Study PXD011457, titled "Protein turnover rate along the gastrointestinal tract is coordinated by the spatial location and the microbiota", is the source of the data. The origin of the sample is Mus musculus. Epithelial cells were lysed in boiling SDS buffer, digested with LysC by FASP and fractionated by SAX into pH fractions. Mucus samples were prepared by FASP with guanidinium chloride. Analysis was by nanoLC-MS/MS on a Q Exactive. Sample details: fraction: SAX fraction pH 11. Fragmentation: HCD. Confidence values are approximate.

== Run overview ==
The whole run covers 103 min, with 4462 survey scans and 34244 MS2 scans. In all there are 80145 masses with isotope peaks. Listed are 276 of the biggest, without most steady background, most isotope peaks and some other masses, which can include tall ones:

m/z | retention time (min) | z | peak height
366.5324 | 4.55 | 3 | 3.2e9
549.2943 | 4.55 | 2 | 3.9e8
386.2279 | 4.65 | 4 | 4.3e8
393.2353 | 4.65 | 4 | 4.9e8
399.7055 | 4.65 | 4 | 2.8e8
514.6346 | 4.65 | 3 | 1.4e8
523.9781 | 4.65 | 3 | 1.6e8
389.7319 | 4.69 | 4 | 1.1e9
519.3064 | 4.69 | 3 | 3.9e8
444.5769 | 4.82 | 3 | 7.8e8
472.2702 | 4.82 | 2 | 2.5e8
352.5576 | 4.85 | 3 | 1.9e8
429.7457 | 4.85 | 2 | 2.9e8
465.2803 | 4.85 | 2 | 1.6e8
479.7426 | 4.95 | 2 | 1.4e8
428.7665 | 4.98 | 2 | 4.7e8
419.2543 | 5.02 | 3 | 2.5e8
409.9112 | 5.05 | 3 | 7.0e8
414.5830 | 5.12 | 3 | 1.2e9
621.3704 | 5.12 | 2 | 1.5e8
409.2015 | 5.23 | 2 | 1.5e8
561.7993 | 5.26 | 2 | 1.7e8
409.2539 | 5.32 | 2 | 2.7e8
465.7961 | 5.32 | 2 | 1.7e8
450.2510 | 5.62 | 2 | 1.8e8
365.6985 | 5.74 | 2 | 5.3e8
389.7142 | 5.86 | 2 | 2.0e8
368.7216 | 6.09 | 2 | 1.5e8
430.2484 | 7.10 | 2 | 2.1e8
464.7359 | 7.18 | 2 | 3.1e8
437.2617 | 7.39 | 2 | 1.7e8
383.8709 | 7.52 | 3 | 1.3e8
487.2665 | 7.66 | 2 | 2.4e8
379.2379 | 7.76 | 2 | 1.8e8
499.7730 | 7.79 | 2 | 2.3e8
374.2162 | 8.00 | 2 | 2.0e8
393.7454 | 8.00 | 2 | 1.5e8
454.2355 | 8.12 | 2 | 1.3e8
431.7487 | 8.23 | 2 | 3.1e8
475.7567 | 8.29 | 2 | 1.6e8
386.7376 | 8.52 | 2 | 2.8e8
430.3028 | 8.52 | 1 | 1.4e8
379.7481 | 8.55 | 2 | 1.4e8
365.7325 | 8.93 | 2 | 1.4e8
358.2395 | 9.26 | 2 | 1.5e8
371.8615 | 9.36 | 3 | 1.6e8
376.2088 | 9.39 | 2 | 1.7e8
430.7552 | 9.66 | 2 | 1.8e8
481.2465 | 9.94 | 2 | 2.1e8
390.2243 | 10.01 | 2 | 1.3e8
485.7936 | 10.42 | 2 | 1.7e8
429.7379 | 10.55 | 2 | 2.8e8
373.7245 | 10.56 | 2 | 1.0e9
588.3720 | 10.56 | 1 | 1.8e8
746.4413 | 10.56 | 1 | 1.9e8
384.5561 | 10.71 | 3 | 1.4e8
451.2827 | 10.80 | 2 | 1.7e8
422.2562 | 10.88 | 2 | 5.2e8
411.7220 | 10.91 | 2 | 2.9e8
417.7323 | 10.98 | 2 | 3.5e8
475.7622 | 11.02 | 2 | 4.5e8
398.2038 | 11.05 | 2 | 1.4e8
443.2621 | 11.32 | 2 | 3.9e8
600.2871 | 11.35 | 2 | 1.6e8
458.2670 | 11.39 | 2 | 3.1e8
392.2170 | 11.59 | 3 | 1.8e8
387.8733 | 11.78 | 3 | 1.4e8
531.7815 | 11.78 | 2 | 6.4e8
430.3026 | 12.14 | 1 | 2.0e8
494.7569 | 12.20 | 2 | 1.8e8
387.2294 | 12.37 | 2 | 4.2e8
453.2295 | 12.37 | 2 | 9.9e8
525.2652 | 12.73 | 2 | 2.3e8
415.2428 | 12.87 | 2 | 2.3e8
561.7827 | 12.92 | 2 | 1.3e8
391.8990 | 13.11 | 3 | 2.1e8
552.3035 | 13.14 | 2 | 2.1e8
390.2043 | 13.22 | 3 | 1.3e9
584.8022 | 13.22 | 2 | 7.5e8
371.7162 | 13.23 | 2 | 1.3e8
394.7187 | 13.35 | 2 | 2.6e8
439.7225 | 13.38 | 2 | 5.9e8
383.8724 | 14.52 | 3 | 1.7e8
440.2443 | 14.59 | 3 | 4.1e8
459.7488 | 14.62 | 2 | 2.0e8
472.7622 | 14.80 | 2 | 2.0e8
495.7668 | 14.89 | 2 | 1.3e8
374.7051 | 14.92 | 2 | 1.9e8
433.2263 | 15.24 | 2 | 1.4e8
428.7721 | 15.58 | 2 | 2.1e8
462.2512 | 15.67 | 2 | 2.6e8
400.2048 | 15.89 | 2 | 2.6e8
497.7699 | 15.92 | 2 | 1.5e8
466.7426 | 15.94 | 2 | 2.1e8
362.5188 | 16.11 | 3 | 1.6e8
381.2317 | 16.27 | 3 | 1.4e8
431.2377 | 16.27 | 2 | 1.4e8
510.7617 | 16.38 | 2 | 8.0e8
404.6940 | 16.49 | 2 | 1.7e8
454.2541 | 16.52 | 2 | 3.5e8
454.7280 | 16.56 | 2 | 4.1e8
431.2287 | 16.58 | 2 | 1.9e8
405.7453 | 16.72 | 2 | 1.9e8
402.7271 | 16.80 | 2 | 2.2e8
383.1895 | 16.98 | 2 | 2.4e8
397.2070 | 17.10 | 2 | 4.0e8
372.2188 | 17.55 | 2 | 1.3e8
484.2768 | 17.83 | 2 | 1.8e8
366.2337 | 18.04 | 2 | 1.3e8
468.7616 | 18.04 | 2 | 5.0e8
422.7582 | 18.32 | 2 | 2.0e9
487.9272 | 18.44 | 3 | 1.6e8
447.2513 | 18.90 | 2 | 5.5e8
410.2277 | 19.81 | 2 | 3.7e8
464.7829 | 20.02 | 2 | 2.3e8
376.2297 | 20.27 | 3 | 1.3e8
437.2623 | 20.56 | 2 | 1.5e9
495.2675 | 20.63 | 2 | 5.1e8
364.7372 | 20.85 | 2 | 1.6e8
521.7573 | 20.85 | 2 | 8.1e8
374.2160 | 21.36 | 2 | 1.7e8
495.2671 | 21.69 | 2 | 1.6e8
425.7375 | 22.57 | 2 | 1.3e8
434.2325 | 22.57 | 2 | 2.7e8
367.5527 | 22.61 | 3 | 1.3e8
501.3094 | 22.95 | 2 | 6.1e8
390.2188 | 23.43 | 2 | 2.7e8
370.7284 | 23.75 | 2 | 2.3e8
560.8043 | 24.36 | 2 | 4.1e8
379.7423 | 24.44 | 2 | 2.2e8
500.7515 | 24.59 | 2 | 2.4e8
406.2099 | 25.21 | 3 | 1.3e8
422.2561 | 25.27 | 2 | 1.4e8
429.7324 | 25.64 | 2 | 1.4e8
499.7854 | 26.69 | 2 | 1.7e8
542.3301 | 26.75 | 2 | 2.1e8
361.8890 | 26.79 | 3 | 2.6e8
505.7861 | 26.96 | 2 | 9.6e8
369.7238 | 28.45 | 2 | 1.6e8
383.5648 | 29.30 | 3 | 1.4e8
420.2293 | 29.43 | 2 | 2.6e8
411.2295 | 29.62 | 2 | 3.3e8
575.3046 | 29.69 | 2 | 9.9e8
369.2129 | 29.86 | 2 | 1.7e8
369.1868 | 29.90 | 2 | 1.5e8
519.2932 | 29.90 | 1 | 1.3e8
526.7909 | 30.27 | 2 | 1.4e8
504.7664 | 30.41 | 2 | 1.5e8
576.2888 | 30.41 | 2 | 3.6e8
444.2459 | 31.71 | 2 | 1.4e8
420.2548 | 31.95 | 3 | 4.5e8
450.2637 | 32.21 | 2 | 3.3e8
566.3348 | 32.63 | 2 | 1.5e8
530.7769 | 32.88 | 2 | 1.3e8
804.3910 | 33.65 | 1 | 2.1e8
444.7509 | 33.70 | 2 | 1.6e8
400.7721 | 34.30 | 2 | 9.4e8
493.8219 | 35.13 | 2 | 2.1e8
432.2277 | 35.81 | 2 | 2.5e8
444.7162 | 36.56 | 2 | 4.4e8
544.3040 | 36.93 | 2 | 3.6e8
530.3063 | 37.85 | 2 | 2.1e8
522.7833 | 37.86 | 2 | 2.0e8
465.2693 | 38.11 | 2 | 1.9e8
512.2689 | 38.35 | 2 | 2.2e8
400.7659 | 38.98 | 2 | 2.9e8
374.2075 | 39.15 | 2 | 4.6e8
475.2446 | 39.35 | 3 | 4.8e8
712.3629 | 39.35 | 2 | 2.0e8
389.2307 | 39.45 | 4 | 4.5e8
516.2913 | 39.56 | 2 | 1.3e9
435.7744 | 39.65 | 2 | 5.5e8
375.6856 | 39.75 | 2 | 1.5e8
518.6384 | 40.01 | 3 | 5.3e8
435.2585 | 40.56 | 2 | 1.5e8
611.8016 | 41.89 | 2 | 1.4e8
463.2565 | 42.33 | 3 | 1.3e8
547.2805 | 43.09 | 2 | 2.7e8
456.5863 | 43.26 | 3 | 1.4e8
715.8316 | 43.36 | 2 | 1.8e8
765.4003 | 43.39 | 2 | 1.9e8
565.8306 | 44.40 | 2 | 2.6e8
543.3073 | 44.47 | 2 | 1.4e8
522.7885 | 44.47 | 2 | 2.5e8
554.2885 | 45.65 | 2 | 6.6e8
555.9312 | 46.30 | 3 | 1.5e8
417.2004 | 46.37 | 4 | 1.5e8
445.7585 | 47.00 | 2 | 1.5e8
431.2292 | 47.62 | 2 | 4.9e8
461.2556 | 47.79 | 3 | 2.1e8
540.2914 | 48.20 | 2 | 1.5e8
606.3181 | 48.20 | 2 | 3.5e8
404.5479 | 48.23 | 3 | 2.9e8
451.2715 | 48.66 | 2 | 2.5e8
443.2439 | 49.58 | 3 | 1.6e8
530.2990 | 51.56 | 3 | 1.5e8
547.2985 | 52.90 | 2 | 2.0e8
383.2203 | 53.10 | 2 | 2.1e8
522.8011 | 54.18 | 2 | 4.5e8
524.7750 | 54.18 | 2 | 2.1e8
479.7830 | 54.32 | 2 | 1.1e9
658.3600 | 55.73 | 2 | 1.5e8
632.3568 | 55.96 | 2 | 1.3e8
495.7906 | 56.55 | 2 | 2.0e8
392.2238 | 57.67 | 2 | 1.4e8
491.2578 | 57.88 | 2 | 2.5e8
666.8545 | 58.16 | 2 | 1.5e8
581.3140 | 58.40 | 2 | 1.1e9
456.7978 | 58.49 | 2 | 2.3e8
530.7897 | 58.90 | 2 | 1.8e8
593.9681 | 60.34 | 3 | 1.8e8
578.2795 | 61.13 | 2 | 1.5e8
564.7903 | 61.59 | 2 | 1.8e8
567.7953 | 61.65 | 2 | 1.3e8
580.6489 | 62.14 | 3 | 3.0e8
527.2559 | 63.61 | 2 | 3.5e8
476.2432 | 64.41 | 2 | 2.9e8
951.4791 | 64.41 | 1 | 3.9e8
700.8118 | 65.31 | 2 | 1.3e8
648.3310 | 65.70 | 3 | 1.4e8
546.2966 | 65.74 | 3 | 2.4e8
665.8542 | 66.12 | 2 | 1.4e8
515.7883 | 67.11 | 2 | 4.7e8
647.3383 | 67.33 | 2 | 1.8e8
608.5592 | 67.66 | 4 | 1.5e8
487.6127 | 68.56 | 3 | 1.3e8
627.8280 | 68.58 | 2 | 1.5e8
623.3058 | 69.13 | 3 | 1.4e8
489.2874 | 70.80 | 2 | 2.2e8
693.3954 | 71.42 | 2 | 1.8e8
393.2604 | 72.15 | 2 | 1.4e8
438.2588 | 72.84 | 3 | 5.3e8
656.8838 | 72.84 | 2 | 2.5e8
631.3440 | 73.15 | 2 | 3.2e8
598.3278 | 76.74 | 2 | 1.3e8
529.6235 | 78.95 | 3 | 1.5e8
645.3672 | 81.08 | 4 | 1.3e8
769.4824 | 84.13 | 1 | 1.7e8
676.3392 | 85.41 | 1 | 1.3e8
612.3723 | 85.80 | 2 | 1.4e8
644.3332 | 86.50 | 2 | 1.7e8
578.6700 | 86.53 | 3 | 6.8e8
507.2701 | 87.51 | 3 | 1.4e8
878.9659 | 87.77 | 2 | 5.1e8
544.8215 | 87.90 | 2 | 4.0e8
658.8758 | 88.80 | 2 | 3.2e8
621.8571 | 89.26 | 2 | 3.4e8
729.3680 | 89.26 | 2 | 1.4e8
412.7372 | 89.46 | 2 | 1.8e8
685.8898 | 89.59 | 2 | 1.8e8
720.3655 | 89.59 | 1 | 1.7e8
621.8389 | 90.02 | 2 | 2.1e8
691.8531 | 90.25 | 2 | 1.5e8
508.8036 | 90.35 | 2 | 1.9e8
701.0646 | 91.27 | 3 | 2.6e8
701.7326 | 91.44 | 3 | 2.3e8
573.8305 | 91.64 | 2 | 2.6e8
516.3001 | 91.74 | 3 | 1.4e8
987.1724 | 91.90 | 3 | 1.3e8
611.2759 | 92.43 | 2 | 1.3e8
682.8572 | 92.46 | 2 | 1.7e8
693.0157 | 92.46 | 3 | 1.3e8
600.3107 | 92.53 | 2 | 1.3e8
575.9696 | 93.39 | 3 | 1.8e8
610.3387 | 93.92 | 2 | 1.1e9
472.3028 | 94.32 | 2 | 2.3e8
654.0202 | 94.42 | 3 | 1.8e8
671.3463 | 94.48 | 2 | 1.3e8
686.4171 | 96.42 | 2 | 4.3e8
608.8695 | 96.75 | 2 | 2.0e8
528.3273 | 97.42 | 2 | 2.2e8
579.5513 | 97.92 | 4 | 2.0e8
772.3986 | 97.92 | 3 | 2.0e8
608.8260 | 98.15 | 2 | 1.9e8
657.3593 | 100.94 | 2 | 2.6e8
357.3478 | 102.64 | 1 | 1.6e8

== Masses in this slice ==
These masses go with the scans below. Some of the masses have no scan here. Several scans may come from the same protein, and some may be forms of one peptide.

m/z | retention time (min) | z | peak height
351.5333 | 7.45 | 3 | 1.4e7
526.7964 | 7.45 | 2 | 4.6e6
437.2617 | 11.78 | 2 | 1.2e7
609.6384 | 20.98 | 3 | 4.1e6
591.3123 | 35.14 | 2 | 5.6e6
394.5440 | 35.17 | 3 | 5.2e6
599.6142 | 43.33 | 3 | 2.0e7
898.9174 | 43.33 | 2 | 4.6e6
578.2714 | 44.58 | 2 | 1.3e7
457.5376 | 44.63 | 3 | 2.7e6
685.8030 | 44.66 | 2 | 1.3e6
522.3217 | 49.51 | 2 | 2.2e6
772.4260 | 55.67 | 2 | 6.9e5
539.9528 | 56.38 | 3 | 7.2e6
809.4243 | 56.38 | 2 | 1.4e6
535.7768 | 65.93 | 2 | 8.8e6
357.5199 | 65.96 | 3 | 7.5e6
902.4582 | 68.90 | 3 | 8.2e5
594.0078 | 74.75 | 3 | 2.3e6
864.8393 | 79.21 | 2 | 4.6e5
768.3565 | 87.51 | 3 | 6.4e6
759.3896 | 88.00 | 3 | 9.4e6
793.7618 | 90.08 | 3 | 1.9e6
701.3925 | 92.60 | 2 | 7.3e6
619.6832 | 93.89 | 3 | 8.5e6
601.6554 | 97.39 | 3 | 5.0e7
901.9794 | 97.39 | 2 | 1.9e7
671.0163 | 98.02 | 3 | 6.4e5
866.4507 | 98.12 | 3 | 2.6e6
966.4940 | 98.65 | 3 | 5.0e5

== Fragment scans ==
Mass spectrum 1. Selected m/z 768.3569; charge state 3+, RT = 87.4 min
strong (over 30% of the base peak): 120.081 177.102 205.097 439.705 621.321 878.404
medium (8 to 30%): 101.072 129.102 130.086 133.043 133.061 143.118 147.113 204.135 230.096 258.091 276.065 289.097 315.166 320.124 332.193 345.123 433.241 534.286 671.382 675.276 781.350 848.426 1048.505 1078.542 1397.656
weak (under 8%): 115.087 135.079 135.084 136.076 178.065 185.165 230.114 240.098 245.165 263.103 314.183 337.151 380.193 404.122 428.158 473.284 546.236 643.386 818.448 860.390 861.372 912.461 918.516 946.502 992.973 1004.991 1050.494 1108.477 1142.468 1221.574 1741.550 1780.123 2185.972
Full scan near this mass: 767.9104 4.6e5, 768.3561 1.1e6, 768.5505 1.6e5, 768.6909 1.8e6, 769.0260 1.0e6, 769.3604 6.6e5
Call: GFDC(cam)QFSSRGIGLPC(cam)STTQGK, confident
Source protein: Alpha-mannosidase 2 (Man2a1, P27046)
Matched peaks: 177.10: a2, 120.08: imm. F, 878.40: y8, 439.71: y8(2+), 205.10: b2, 621.32: y6, 204.14: y2, 781.35: y7, 129.10: y1-18, 258.09: int PC(cam), 320.12: b3, 133.04: imm. C(cam), 433.24: y4, 848.43: y16(2+), 147.11: y1, 289.10: int C(cam)Q, 276.07: int DC(cam), 332.19: y3, 230.10: int PC(cam)-28, 101.07: imm. Q, 315.17: y3-17, 1048.51: y10, 345.12: int PC(cam)S, 534.29: y5, 675.28: int PC(cam)STTQ, 130.09: y1-17, 860.39: y8-18, 263.10: int FD, 912.46: y17(2+), 314.18: y3-18, 230.11: int TQ, 404.12: int DC(cam)Q, 1142.47: b10, 861.37: y8-17

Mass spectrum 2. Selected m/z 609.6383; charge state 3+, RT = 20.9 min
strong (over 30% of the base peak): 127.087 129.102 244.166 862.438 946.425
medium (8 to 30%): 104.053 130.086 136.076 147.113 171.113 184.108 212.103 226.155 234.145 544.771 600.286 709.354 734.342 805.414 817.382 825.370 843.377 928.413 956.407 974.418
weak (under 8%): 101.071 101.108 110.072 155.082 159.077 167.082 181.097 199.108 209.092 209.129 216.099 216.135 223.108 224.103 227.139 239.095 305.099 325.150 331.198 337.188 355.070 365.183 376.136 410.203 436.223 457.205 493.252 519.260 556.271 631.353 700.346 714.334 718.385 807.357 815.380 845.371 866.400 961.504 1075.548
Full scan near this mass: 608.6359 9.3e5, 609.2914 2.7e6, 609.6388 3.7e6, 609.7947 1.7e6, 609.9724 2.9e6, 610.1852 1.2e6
Call: (cam)-PGPTPSGTNVGSSGRSPSK, probable
Source protein: Protein transport protein Sec61 subunit beta (Sec61b, Q9CQS8)
Matched peaks: 127.09: a1, 129.10: y1-18, 862.44: y9, 147.11: y1, 212.10: b2, 709.35: y15(2+), 130.09: y1-17, 184.11: a2, 234.15: y2, 734.34: b8-18, 805.41: y8, 961.50: y10, 866.40: b9, 101.11: imm. K, 410.20: b4, 457.21: int PSGTN, 700.35: y15-18(2+), 556.27: int PSGTNV, 718.39: y7, 631.35: y6, 155.08: b1, 216.14: y2-18, 331.20: y3, 1075.55: y11

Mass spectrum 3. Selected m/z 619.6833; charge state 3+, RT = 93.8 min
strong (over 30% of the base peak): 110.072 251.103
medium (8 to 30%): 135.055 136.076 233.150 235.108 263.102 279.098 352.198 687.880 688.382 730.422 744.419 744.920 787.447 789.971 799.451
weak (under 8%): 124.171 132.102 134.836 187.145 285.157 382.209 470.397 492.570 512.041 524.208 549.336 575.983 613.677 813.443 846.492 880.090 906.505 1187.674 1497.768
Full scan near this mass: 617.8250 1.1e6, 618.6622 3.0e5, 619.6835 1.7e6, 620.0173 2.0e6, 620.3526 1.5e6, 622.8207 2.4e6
Call: DYIQQLRSRTIIHTL, probable
Source protein: Large ribosomal subunit protein uL22m (Mrpl22, Q8BU88)
Matched peaks: 110.07: imm. H, 251.10: a2, 279.10: b2, 136.08: imm. Y, 688.38: b11(2+) 13C, 233.15: y2, 744.42: b12(2+), 687.88: b11(2+), 352.20: y3-18, 789.97: y13(2+), 613.68: parent-18(3+), 132.10: y1

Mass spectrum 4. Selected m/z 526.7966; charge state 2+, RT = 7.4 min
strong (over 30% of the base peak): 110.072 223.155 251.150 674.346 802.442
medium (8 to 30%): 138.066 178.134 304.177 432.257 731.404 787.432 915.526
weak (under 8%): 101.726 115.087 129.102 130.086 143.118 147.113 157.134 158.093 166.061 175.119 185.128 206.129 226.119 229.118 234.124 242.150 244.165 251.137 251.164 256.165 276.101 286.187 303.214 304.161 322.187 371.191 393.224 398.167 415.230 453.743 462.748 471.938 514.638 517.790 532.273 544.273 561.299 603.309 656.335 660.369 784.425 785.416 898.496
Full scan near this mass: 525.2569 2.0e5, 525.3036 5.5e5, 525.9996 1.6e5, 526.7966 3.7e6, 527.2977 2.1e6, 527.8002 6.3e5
Call: HLAAVEERK, confident
Source protein: SWI/SNF complex subunit SMARCC2 (Smarcc2, Q6PDG5) (or a close relative)
Matched peaks: 110.07: imm. H, 223.16: a2, 802.44: y7, 251.15: b2, 915.53: y8, 304.18: b3-18, 432.26: y3, 731.40: y6, 303.21: y2, 129.10: y1-18, 785.42: y7-17, 322.19: b3, 561.30: y4, 660.37: y5, 147.11: y1, 393.22: b4, 453.74: b8(2+), 286.19: y2-17, 185.13: int LA, 517.79: parent-18(2+), 256.17: int LAA, 898.50: y8-17, 415.23: y3-17, 371.19: int AAVE, 130.09: y1-17, 242.15: int AAV, 544.27: y4-17, 784.43: y7-18, 229.12: int VE, 157.13: int LA-28

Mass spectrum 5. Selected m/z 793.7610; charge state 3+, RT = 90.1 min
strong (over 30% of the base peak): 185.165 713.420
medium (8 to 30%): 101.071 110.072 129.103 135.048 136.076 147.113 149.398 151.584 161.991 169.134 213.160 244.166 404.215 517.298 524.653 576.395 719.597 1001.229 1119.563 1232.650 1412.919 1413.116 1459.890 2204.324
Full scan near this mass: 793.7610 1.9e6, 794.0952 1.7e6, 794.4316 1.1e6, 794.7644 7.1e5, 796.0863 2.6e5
Call: VLQSNIQHVQLYENPVLQEK, probable
Source protein: Peptide-N(4)-(N-acetyl-beta-glucosaminyl)asparagine amidase (Ngly1, Q9JI78)
Matched peaks: 185.17: a2, 713.42: y6, 213.16: b2, 101.07: imm. Q, 110.07: imm. H, 517.30: y4, 136.08: imm. Y, 147.11: y1, 404.22: y3, 1232.65: y10, 129.10: y1-18, 1119.56: y9

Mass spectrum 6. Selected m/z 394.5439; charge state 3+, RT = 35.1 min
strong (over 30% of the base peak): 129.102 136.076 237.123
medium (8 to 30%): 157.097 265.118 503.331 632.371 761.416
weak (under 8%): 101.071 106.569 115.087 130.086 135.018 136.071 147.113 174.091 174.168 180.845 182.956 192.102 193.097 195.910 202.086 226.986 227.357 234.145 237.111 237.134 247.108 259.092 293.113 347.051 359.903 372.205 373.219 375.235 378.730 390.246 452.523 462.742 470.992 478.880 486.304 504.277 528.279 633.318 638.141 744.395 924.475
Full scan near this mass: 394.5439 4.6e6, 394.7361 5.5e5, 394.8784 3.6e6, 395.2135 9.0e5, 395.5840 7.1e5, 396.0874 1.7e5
Call: GVTYEELRSK, confident
Source protein: OCIA domain-containing protein 1 (Ociad1, Q9CRD0)
Matched peaks: 129.10: a2, 237.12: int TY-28, 136.08: imm. Y, 761.42: y6, 503.33: y4, 632.37: y5, 265.12: int TY, 157.10: b2, 372.21: y6-18(2+), 247.11: int TY-18, 462.74: y7(2+), 293.11: int YE, 528.28: int EELR, 147.11: y1, 234.15: y2, 259.09: int EE, 390.25: y3, 130.09: y1-17, 486.30: y4-17, 744.40: y6-17, 373.22: y3-17, 924.48: y7

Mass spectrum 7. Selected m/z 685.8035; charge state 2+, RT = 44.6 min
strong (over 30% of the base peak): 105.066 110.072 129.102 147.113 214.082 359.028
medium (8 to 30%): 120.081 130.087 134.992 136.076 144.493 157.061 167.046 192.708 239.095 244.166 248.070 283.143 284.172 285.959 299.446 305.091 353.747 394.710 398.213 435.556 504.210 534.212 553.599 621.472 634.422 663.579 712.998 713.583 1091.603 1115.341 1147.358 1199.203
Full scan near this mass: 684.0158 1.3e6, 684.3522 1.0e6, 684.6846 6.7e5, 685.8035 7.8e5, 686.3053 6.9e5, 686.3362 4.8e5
Call: SC(cam)GFMVYQNHK, confident
Source protein: Adhesion G-protein coupled receptor G7 (Adgrg7, Q8BM96)
Matched peaks: 129.10: y1-18, 110.07: imm. H, 147.11: y1, 305.09: b3, 130.09: y1-17, 248.07: b2, 398.21: y3, 120.08: imm. F, 136.08: imm. Y, 284.17: y2, 394.71: y6(2+)

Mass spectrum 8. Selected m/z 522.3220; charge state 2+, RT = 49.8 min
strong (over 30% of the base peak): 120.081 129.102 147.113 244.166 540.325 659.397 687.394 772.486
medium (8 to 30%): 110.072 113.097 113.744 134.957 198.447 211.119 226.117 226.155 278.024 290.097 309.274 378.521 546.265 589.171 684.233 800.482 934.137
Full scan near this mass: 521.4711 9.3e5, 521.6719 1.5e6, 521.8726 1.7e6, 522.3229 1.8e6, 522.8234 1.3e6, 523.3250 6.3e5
Call: RLAAQFIPK, confident
Source protein: Apoptosis inhibitor 5 (Api5, O35841)
Matched peaks: 772.49: a7, 129.10: y1-18, 244.17: y2, 659.40: a6, 120.08: imm. F, 687.39: b6, 540.33: b5, 147.11: y1, 800.48: b7, 226.16: y2-18

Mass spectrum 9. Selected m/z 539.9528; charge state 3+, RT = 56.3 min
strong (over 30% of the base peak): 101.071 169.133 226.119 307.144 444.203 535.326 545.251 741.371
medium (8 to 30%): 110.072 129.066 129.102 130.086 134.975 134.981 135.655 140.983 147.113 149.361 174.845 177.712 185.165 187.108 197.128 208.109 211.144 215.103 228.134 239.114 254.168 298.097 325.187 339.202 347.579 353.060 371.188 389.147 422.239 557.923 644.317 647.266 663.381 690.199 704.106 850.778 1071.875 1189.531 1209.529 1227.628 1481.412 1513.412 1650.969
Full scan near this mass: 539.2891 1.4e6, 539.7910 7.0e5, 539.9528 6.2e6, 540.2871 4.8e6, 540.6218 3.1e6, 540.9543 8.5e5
Call: LPQPVQVDPVTHC(cam)K, confident
Source protein: Integrin beta-1 (Itgb1, P09055)
Matched peaks: 741.37: y6, 307.14: y2, 101.07: imm. Q, 545.25: y4, 535.33: b5, 444.20: y3, 325.19: int QPV, 129.10: y1-18, 110.07: imm. H, 371.19: y6(2+), 147.11: y1, 211.14: b2, 663.38: b6, 644.32: y5, 422.24: int PQPV, 339.20: b3, 130.09: y1-17

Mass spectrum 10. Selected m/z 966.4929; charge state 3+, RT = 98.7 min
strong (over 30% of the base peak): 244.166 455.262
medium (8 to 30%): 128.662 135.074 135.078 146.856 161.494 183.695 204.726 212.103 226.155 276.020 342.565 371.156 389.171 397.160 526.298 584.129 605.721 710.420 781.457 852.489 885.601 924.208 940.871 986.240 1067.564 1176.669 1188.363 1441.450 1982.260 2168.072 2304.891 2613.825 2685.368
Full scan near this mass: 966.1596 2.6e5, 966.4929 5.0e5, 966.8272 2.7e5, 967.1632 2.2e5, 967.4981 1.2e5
Call: ESTASVVARTEQIVNEDSQAAALAPNPK selected as M+1, probable
Source protein: Telomere-associated protein RIF1 (Rif1, Q6PR54)
Matched peaks: 455.26: y4, 244.17: y2, 781.46: y8, 526.30: y5, 226.16: y2-18, 852.49: y9, 371.16: b4-18, 710.42: y7, 389.17: b4, 212.10: int PN

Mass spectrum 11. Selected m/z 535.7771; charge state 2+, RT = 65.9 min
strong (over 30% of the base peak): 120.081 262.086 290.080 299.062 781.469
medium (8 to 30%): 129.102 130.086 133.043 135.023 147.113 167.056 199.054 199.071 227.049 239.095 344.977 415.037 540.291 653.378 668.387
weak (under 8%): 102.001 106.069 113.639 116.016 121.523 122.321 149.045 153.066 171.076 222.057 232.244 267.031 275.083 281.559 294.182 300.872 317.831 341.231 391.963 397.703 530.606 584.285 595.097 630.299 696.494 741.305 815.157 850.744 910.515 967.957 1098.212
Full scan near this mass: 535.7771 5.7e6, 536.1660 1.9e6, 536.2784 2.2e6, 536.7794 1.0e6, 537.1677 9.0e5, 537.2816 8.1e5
Call: C(cam)EIARFFK, confident
Source protein: Coronin-1C (Coro1c, Q9WUM4)
Matched peaks: 290.08: b2, 262.09: a2, 781.47: y6, 120.08: imm. F, 133.04: a1, 668.39: y5, 130.09: y1-17, 147.11: y1, 129.10: y1-18, 341.23: int IAR, 630.30: b5, 910.52: y7, 294.18: y2

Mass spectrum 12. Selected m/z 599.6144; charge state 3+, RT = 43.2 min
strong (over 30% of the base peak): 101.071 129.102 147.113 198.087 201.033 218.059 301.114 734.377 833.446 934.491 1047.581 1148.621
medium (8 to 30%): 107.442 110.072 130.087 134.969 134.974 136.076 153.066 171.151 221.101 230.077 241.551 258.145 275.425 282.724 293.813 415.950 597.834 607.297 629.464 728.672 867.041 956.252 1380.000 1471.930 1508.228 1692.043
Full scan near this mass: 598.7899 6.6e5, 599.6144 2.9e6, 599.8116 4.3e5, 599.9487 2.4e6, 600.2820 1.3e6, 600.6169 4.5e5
Call: GC(cam)ADNMTLTVSRSEQK, probable
Source protein: PDZ and LIM domain protein 1 (Pdlim1, O70400)
Matched peaks: 934.49: y8, 218.06: b2, 1148.62: y10, 129.10: y1-18, 833.45: y7, 1047.58: y9, 147.11: y1, 101.07: imm. Q, 301.11: int ADN, 734.38: y6, 130.09: y1-17, 258.15: y2-17

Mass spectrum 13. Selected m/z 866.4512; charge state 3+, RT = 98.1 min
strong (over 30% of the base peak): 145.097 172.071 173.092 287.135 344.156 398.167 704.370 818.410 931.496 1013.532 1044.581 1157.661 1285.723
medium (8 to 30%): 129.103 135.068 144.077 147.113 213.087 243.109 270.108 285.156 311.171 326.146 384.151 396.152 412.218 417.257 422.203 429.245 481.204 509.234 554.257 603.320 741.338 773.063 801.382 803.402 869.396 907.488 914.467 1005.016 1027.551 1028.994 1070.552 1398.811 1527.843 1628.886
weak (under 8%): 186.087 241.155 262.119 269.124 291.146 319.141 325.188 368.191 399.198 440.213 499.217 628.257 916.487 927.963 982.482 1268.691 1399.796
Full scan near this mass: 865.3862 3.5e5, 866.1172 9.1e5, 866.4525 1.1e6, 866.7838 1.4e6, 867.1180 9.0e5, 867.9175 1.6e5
Call: TANGLNPDGQTELQILLNTGENRK selected as M+1, confident
Source protein: Adhesion G-protein coupled receptor G7 (Adgrg7, Q8BM96)
Matched peaks: 1044.58: y9, 818.41: y7, 931.50: y8, 1157.66: y10, 1013.53: y18(2+), 145.10: a2, 344.16: b4, 704.37: y6, 173.09: b2, 1285.72: y11, 172.07: int NG, 287.14: b3, 398.17: int PDGQ, 285.16: int NGL, 603.32: y5, 1005.02: y18-17(2+), 147.11: y1, 213.09: int PD, 326.15: b4-18, 1628.89: y14, 1027.55: y9-17, 1398.81: y12, 907.49: y16(2+), 801.38: y7-17, 270.11: b3-17, 417.26: y3, 1527.84: y13, 914.47: y8-17, 129.10: y1-18, 1070.55: y19(2+), 384.15: int NPDG, 554.26: b6-17, 144.08: int NG-28, 243.11: int ANG, 499.22: int PDGQT, 628.26: int PDGQTE, 269.12: b3-18, 440.21: b5-17, 1268.69: y11-17, 399.20: int NGLN, 325.19: int LNP, 186.09: int AN

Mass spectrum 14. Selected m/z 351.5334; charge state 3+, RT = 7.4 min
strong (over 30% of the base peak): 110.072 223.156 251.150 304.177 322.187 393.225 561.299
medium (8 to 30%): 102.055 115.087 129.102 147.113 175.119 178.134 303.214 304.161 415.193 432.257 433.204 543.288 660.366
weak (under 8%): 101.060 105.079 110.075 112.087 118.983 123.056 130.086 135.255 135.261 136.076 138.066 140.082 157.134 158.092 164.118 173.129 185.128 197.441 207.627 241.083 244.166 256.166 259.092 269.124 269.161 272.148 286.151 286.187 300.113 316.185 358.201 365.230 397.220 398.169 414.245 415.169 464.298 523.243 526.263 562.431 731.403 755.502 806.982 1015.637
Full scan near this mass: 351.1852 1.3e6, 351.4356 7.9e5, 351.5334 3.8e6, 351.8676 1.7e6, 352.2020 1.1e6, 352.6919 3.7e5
The same neutral mass as scan 4, at another charge and at about the same time. Recurring here: scan 4's b3, b4, y1, y2, y3, y4, y5 and y6.
Call: HLAAVEERK, confident
Source protein: SWI/SNF complex subunit SMARCC2 (Smarcc2, Q6PDG5) (or a close relative)
Matched peaks: 110.07: imm. H, 393.23: b4, 251.15: b2, 223.16: a2, 304.18: b3-18, 322.19: b3, 561.30: y4, 432.26: y3, 543.29: y4-18, 102.06: imm. E, 129.10: y1-18, 415.19: int EER, 660.37: y5, 147.11: y1, 303.21: y2, 286.15: int ER, 365.23: a4, 157.13: int LA-28, 130.09: y1-17, 286.19: y2-17, 185.13: int LA, 272.15: y4-18(2+), 112.09: imm. R-17, 731.40: y6, 207.63: y3-18(2+), 259.09: int EE, 256.17: int LAA, 241.08: int EE-18, 414.25: y3-18

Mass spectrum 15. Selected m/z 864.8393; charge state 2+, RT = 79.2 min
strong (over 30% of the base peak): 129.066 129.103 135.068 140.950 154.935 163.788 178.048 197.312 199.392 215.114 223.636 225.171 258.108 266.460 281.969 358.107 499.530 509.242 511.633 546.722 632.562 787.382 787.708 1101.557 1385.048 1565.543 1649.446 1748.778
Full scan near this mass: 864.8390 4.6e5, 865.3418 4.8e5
Call: not identified

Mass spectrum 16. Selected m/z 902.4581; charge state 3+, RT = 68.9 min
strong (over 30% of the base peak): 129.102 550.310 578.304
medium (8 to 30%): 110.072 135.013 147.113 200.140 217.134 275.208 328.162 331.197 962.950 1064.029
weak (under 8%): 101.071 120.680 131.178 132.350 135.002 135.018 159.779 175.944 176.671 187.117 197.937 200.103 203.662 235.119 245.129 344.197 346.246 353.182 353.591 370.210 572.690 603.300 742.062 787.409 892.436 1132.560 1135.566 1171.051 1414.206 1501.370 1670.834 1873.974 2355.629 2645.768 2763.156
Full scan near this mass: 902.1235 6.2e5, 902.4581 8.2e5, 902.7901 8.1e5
Call: LGAQAHPFVVDC(cam)SQREEIYSAAKK selected as M+1, probable
Source protein: Estradiol 17-beta-dehydrogenase 11 (Hsd17b11, Q9EQ06)
Matched peaks: 129.10: y1-18, 578.30: b6, 550.31: a6, 1064.03: y18(2+), 147.11: y1, 110.07: imm. H, 962.95: b17(2+), 275.21: y2, 328.16: int GAQA, 344.20: int PFV, 1132.56: y19(2+), 101.07: imm. Q, 370.21: b4, 892.44: y15(2+), 1171.05: b21-18(2+), 353.18: b4-17, 346.25: y3

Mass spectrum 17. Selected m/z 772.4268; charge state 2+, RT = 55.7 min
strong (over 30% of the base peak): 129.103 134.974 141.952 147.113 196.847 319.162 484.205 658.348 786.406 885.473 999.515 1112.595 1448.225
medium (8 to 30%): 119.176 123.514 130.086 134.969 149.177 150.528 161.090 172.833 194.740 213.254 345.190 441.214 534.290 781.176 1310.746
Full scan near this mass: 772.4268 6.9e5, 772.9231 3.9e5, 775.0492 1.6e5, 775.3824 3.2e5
Call: LRSETAQVNLLGDK, confident
Source protein: Peptide-N(4)-(N-acetyl-beta-glucosaminyl)asparagine amidase (Ngly1, Q9JI78)
Matched peaks: 129.10: y1-18, 999.52: b9, 147.11: y1, 786.41: b7, 319.16: y3, 658.35: b6, 885.47: b8, 1112.60: b10, 130.09: y1-17

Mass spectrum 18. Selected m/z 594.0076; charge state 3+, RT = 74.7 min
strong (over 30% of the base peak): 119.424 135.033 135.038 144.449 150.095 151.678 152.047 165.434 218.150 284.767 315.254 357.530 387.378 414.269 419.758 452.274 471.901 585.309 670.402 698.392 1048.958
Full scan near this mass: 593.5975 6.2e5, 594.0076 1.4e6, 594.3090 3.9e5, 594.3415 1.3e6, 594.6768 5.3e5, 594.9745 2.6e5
Call: VRAGSNILGNSPSLPVAK, possible
Source protein: Transmembrane protease serine 4 (Tmprss4, Q8VCA5), if the peptide is right
Matched peaks: 414.27: y4, 670.40: a7, 585.31: b6, 698.39: b7, 218.15: y2

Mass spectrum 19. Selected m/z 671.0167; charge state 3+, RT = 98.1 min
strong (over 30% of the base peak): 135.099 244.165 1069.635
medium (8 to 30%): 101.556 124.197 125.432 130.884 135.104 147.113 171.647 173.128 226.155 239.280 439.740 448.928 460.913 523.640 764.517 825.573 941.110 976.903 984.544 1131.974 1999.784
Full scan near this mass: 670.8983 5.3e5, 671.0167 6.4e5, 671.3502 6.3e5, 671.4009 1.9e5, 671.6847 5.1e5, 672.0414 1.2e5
Call: no confident match

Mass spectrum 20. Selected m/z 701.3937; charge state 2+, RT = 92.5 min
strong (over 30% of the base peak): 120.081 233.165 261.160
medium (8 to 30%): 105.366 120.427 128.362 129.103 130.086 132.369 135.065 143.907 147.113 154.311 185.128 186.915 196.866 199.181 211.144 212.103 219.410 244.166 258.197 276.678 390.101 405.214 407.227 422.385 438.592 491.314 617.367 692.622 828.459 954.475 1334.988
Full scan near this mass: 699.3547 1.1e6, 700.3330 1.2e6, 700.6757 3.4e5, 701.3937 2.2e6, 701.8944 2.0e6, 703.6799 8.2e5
Call: IFIAEPNPLYPK, confident
Source protein: Transmembrane protease serine 4 (Tmprss4, Q8VCA5)
Matched peaks: 233.17: a2, 261.16: b2, 120.08: imm. F, 147.11: y1, 828.46: y7, 617.37: y5, 407.23: y3, 129.10: y1-18, 244.17: y2, 185.13: int IA, 212.10: int PN, 130.09: y1-17, 211.14: int PL

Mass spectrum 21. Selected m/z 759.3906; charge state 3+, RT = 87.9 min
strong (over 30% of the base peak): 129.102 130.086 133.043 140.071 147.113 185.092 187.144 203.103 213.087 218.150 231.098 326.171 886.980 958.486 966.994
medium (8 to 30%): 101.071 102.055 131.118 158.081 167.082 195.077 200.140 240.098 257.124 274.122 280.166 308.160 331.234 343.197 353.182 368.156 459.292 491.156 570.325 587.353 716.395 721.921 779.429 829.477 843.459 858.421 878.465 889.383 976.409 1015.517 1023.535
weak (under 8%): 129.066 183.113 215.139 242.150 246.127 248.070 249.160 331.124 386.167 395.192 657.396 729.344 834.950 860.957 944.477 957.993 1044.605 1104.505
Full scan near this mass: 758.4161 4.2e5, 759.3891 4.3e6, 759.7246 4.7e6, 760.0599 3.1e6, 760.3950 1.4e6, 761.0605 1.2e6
Call: ETIC(cam)SQDERISKLEQQLAK, confident
Source protein: Coronin-1C (Coro1c, Q9WUM4)
Matched peaks: 213.09: b2-18, 966.99: y16(2+), 133.04: imm. C(cam), 886.98: y15(2+), 129.10: y1-18, 231.10: b2, 203.10: a2, 147.11: y1, 187.14: int TI-28, 218.15: y2, 326.17: b3-18, 130.09: y1-17, 958.49: y16-17(2+), 721.92: y12(2+), 1023.54: y17(2+), 331.23: y3, 716.40: y6, 101.07: imm. Q, 587.35: y5, 102.06: a1, 829.48: y7, 491.16: int C(cam)SQD, 779.43: y13(2+), 274.12: int IC(cam), 257.12: int QQ, 200.14: y2-18, 878.47: y15-17(2+), 368.16: int EQQ-18, 570.33: y5-17, 459.29: y4, 843.46: y14(2+), 246.13: int IC(cam)-28, 957.99: y16-18(2+), 248.07: int C(cam)S, 834.95: y14-17(2+), 657.40: y11(2+), 1044.61: y9, 331.12: int SQD, 215.14: int TI, 242.15: int QL, 386.17: int EQQ

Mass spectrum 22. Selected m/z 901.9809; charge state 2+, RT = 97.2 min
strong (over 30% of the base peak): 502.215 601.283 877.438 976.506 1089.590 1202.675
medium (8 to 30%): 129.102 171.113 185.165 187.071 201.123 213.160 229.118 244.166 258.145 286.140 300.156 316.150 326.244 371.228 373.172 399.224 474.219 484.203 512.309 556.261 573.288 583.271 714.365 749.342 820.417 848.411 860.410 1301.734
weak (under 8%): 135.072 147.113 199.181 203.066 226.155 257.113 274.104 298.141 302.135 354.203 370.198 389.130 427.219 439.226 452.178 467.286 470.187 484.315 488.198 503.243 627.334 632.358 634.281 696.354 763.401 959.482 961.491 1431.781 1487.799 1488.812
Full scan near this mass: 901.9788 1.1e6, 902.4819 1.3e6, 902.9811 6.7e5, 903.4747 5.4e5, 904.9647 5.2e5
Call: SDIGEVILVGGMTRMPK, confident
Source protein: Stress-70 protein, mitochondrial (Hspa9, P38647)
Matched peaks: 877.44: y8, 976.51: y9, 1089.59: y10, 1202.68: y11, 502.22: b5, 601.28: b6, 286.14: int DIG, 399.22: int IGEV, 244.17: y2, 300.16: int IGE, 373.17: b4, 187.07: int GE, 316.15: b3, 484.20: b5-18, 229.12: int DI, 820.42: y7, 573.29: a6, 583.27: b6-18, 474.22: a5, 171.11: int IG, 129.10: y1-18, 185.17: int VI-28, 860.41: y8-17, 213.16: int VI, 201.12: int DI-28, 326.24: int VIL, 714.37: b7, 1301.73: y12, 298.14: b3-18, 203.07: b2, 632.36: y5, 1488.81: y14 13C, 959.48: y9-17, 439.23: y8(2+), 763.40: y6, 696.35: b7-18, 226.16: y2-18, 147.11: y1, 1487.80: y14

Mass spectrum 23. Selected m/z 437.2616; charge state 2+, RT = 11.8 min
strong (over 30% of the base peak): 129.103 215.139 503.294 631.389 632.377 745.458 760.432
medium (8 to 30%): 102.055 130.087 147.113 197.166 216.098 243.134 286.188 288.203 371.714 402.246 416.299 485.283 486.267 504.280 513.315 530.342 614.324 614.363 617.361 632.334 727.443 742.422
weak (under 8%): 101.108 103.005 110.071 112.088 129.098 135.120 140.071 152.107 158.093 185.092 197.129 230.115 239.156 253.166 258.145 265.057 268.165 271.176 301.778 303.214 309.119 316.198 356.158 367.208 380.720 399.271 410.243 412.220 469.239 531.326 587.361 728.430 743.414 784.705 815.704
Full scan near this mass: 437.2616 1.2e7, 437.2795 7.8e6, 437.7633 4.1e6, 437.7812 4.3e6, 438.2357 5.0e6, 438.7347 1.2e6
Call: LETNLRK, confident
Source protein: Apoptosis inhibitor 5 (Api5, O35841)
Matched peaks: 631.39: y5, 215.14: a2, 129.10: y1-18, 760.43: y6, 243.13: b2, 530.34: y4, 416.30: y3, 742.42: y6-18, 216.10: int TN, 102.06: imm. E, 147.11: y1, 130.09: y1-17, 614.36: y5-17, 485.28: int TNLR, 371.71: y6-18(2+), 513.32: y4-17, 286.19: y2-17, 303.21: y2, 399.27: y3-17, 316.20: y5(2+), 380.72: y6(2+), 101.11: imm. K, 112.09: imm. R-17

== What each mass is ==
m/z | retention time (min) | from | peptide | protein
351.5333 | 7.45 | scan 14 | HLAAVEERK | Smarcc2 (or a close relative)
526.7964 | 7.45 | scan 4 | HLAAVEERK | Smarcc2 (or a close relative)
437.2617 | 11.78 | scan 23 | LETNLRK | Api5
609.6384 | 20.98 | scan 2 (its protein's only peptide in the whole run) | (cam)-PGPTPSGTNVGSSGRSPSK | Sec61b (rests on one peptide)
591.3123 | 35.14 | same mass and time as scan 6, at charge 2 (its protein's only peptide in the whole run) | GVTYEELRSK | Ociad1 (rests on one peptide)
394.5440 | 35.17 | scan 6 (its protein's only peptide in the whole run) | GVTYEELRSK | Ociad1 (rests on one peptide)
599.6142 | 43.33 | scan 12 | GC(cam)ADNMTLTVSRSEQK | Pdlim1
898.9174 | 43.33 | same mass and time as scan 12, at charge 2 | GC(cam)ADNMTLTVSRSEQK | Pdlim1
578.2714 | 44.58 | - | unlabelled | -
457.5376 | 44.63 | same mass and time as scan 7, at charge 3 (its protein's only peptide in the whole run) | SC(cam)GFMVYQNHK | Adgrg7 (rests on one peptide)
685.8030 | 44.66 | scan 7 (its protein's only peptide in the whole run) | SC(cam)GFMVYQNHK | Adgrg7 (rests on one peptide)
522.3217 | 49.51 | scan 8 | RLAAQFIPK | Api5
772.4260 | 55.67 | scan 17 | LRSETAQVNLLGDK | Ngly1
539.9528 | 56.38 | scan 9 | LPQPVQVDPVTHC(cam)K | Itgb1
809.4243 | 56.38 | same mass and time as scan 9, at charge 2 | LPQPVQVDPVTHC(cam)K | Itgb1
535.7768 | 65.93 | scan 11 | C(cam)EIARFFK | Coro1c
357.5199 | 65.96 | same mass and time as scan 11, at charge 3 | C(cam)EIARFFK | Coro1c
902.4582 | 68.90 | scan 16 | LGAQAHPFVVDC(cam)SQREEIYSAAKK selected as M+1 | Hsd17b11
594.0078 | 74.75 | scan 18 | VRAGSNILGNSPSLPVAK (uncertain) | Tmprss4, if the peptide is right
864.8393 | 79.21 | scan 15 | unlabelled | -
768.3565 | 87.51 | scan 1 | GFDC(cam)QFSSRGIGLPC(cam)STTQGK | Man2a1
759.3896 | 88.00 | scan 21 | ETIC(cam)SQDERISKLEQQLAK | Coro1c
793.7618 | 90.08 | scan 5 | VLQSNIQHVQLYENPVLQEK | Ngly1
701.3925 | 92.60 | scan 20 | IFIAEPNPLYPK | Tmprss4
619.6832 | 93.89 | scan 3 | DYIQQLRSRTIIHTL | Mrpl22
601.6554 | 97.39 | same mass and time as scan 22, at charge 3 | SDIGEVILVGGMTRMPK | Hspa9
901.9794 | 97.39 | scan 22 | SDIGEVILVGGMTRMPK | Hspa9
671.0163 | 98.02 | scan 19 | unlabelled | -
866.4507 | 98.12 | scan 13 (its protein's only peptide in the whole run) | TANGLNPDGQTELQILLNTGENRK selected as M+1 | Adgrg7 (rests on one peptide)
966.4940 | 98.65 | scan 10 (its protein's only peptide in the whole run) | ESTASVVARTEQIVNEDSQAAALAPNPK selected as M+1 | Rif1 (rests on one peptide)

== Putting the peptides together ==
- Scans 5 and 17: 2 peptides of Peptide-N(4)-(N-acetyl-beta-glucosaminyl)asparagine amidase (Ngly1, Q9JI78). These scans cover residues 171-190 and 582-595 of its 651 residues.
- Scans 7 and 13: 2 peptides of Adhesion G-protein coupled receptor G7 (Adgrg7, Q8BM96). These scans cover residues 291-325 of its 785 residues.
- Scans 8 and 23: 2 peptides of Apoptosis inhibitor 5 (Api5, O35841). These scans cover residues 43-51 and 303-309 of its 504 residues.
- Scans 11 and 21: 2 peptides of Coronin-1C (Coro1c, Q9WUM4). These scans cover residues 330-337 and 453-471 of its 474 residues.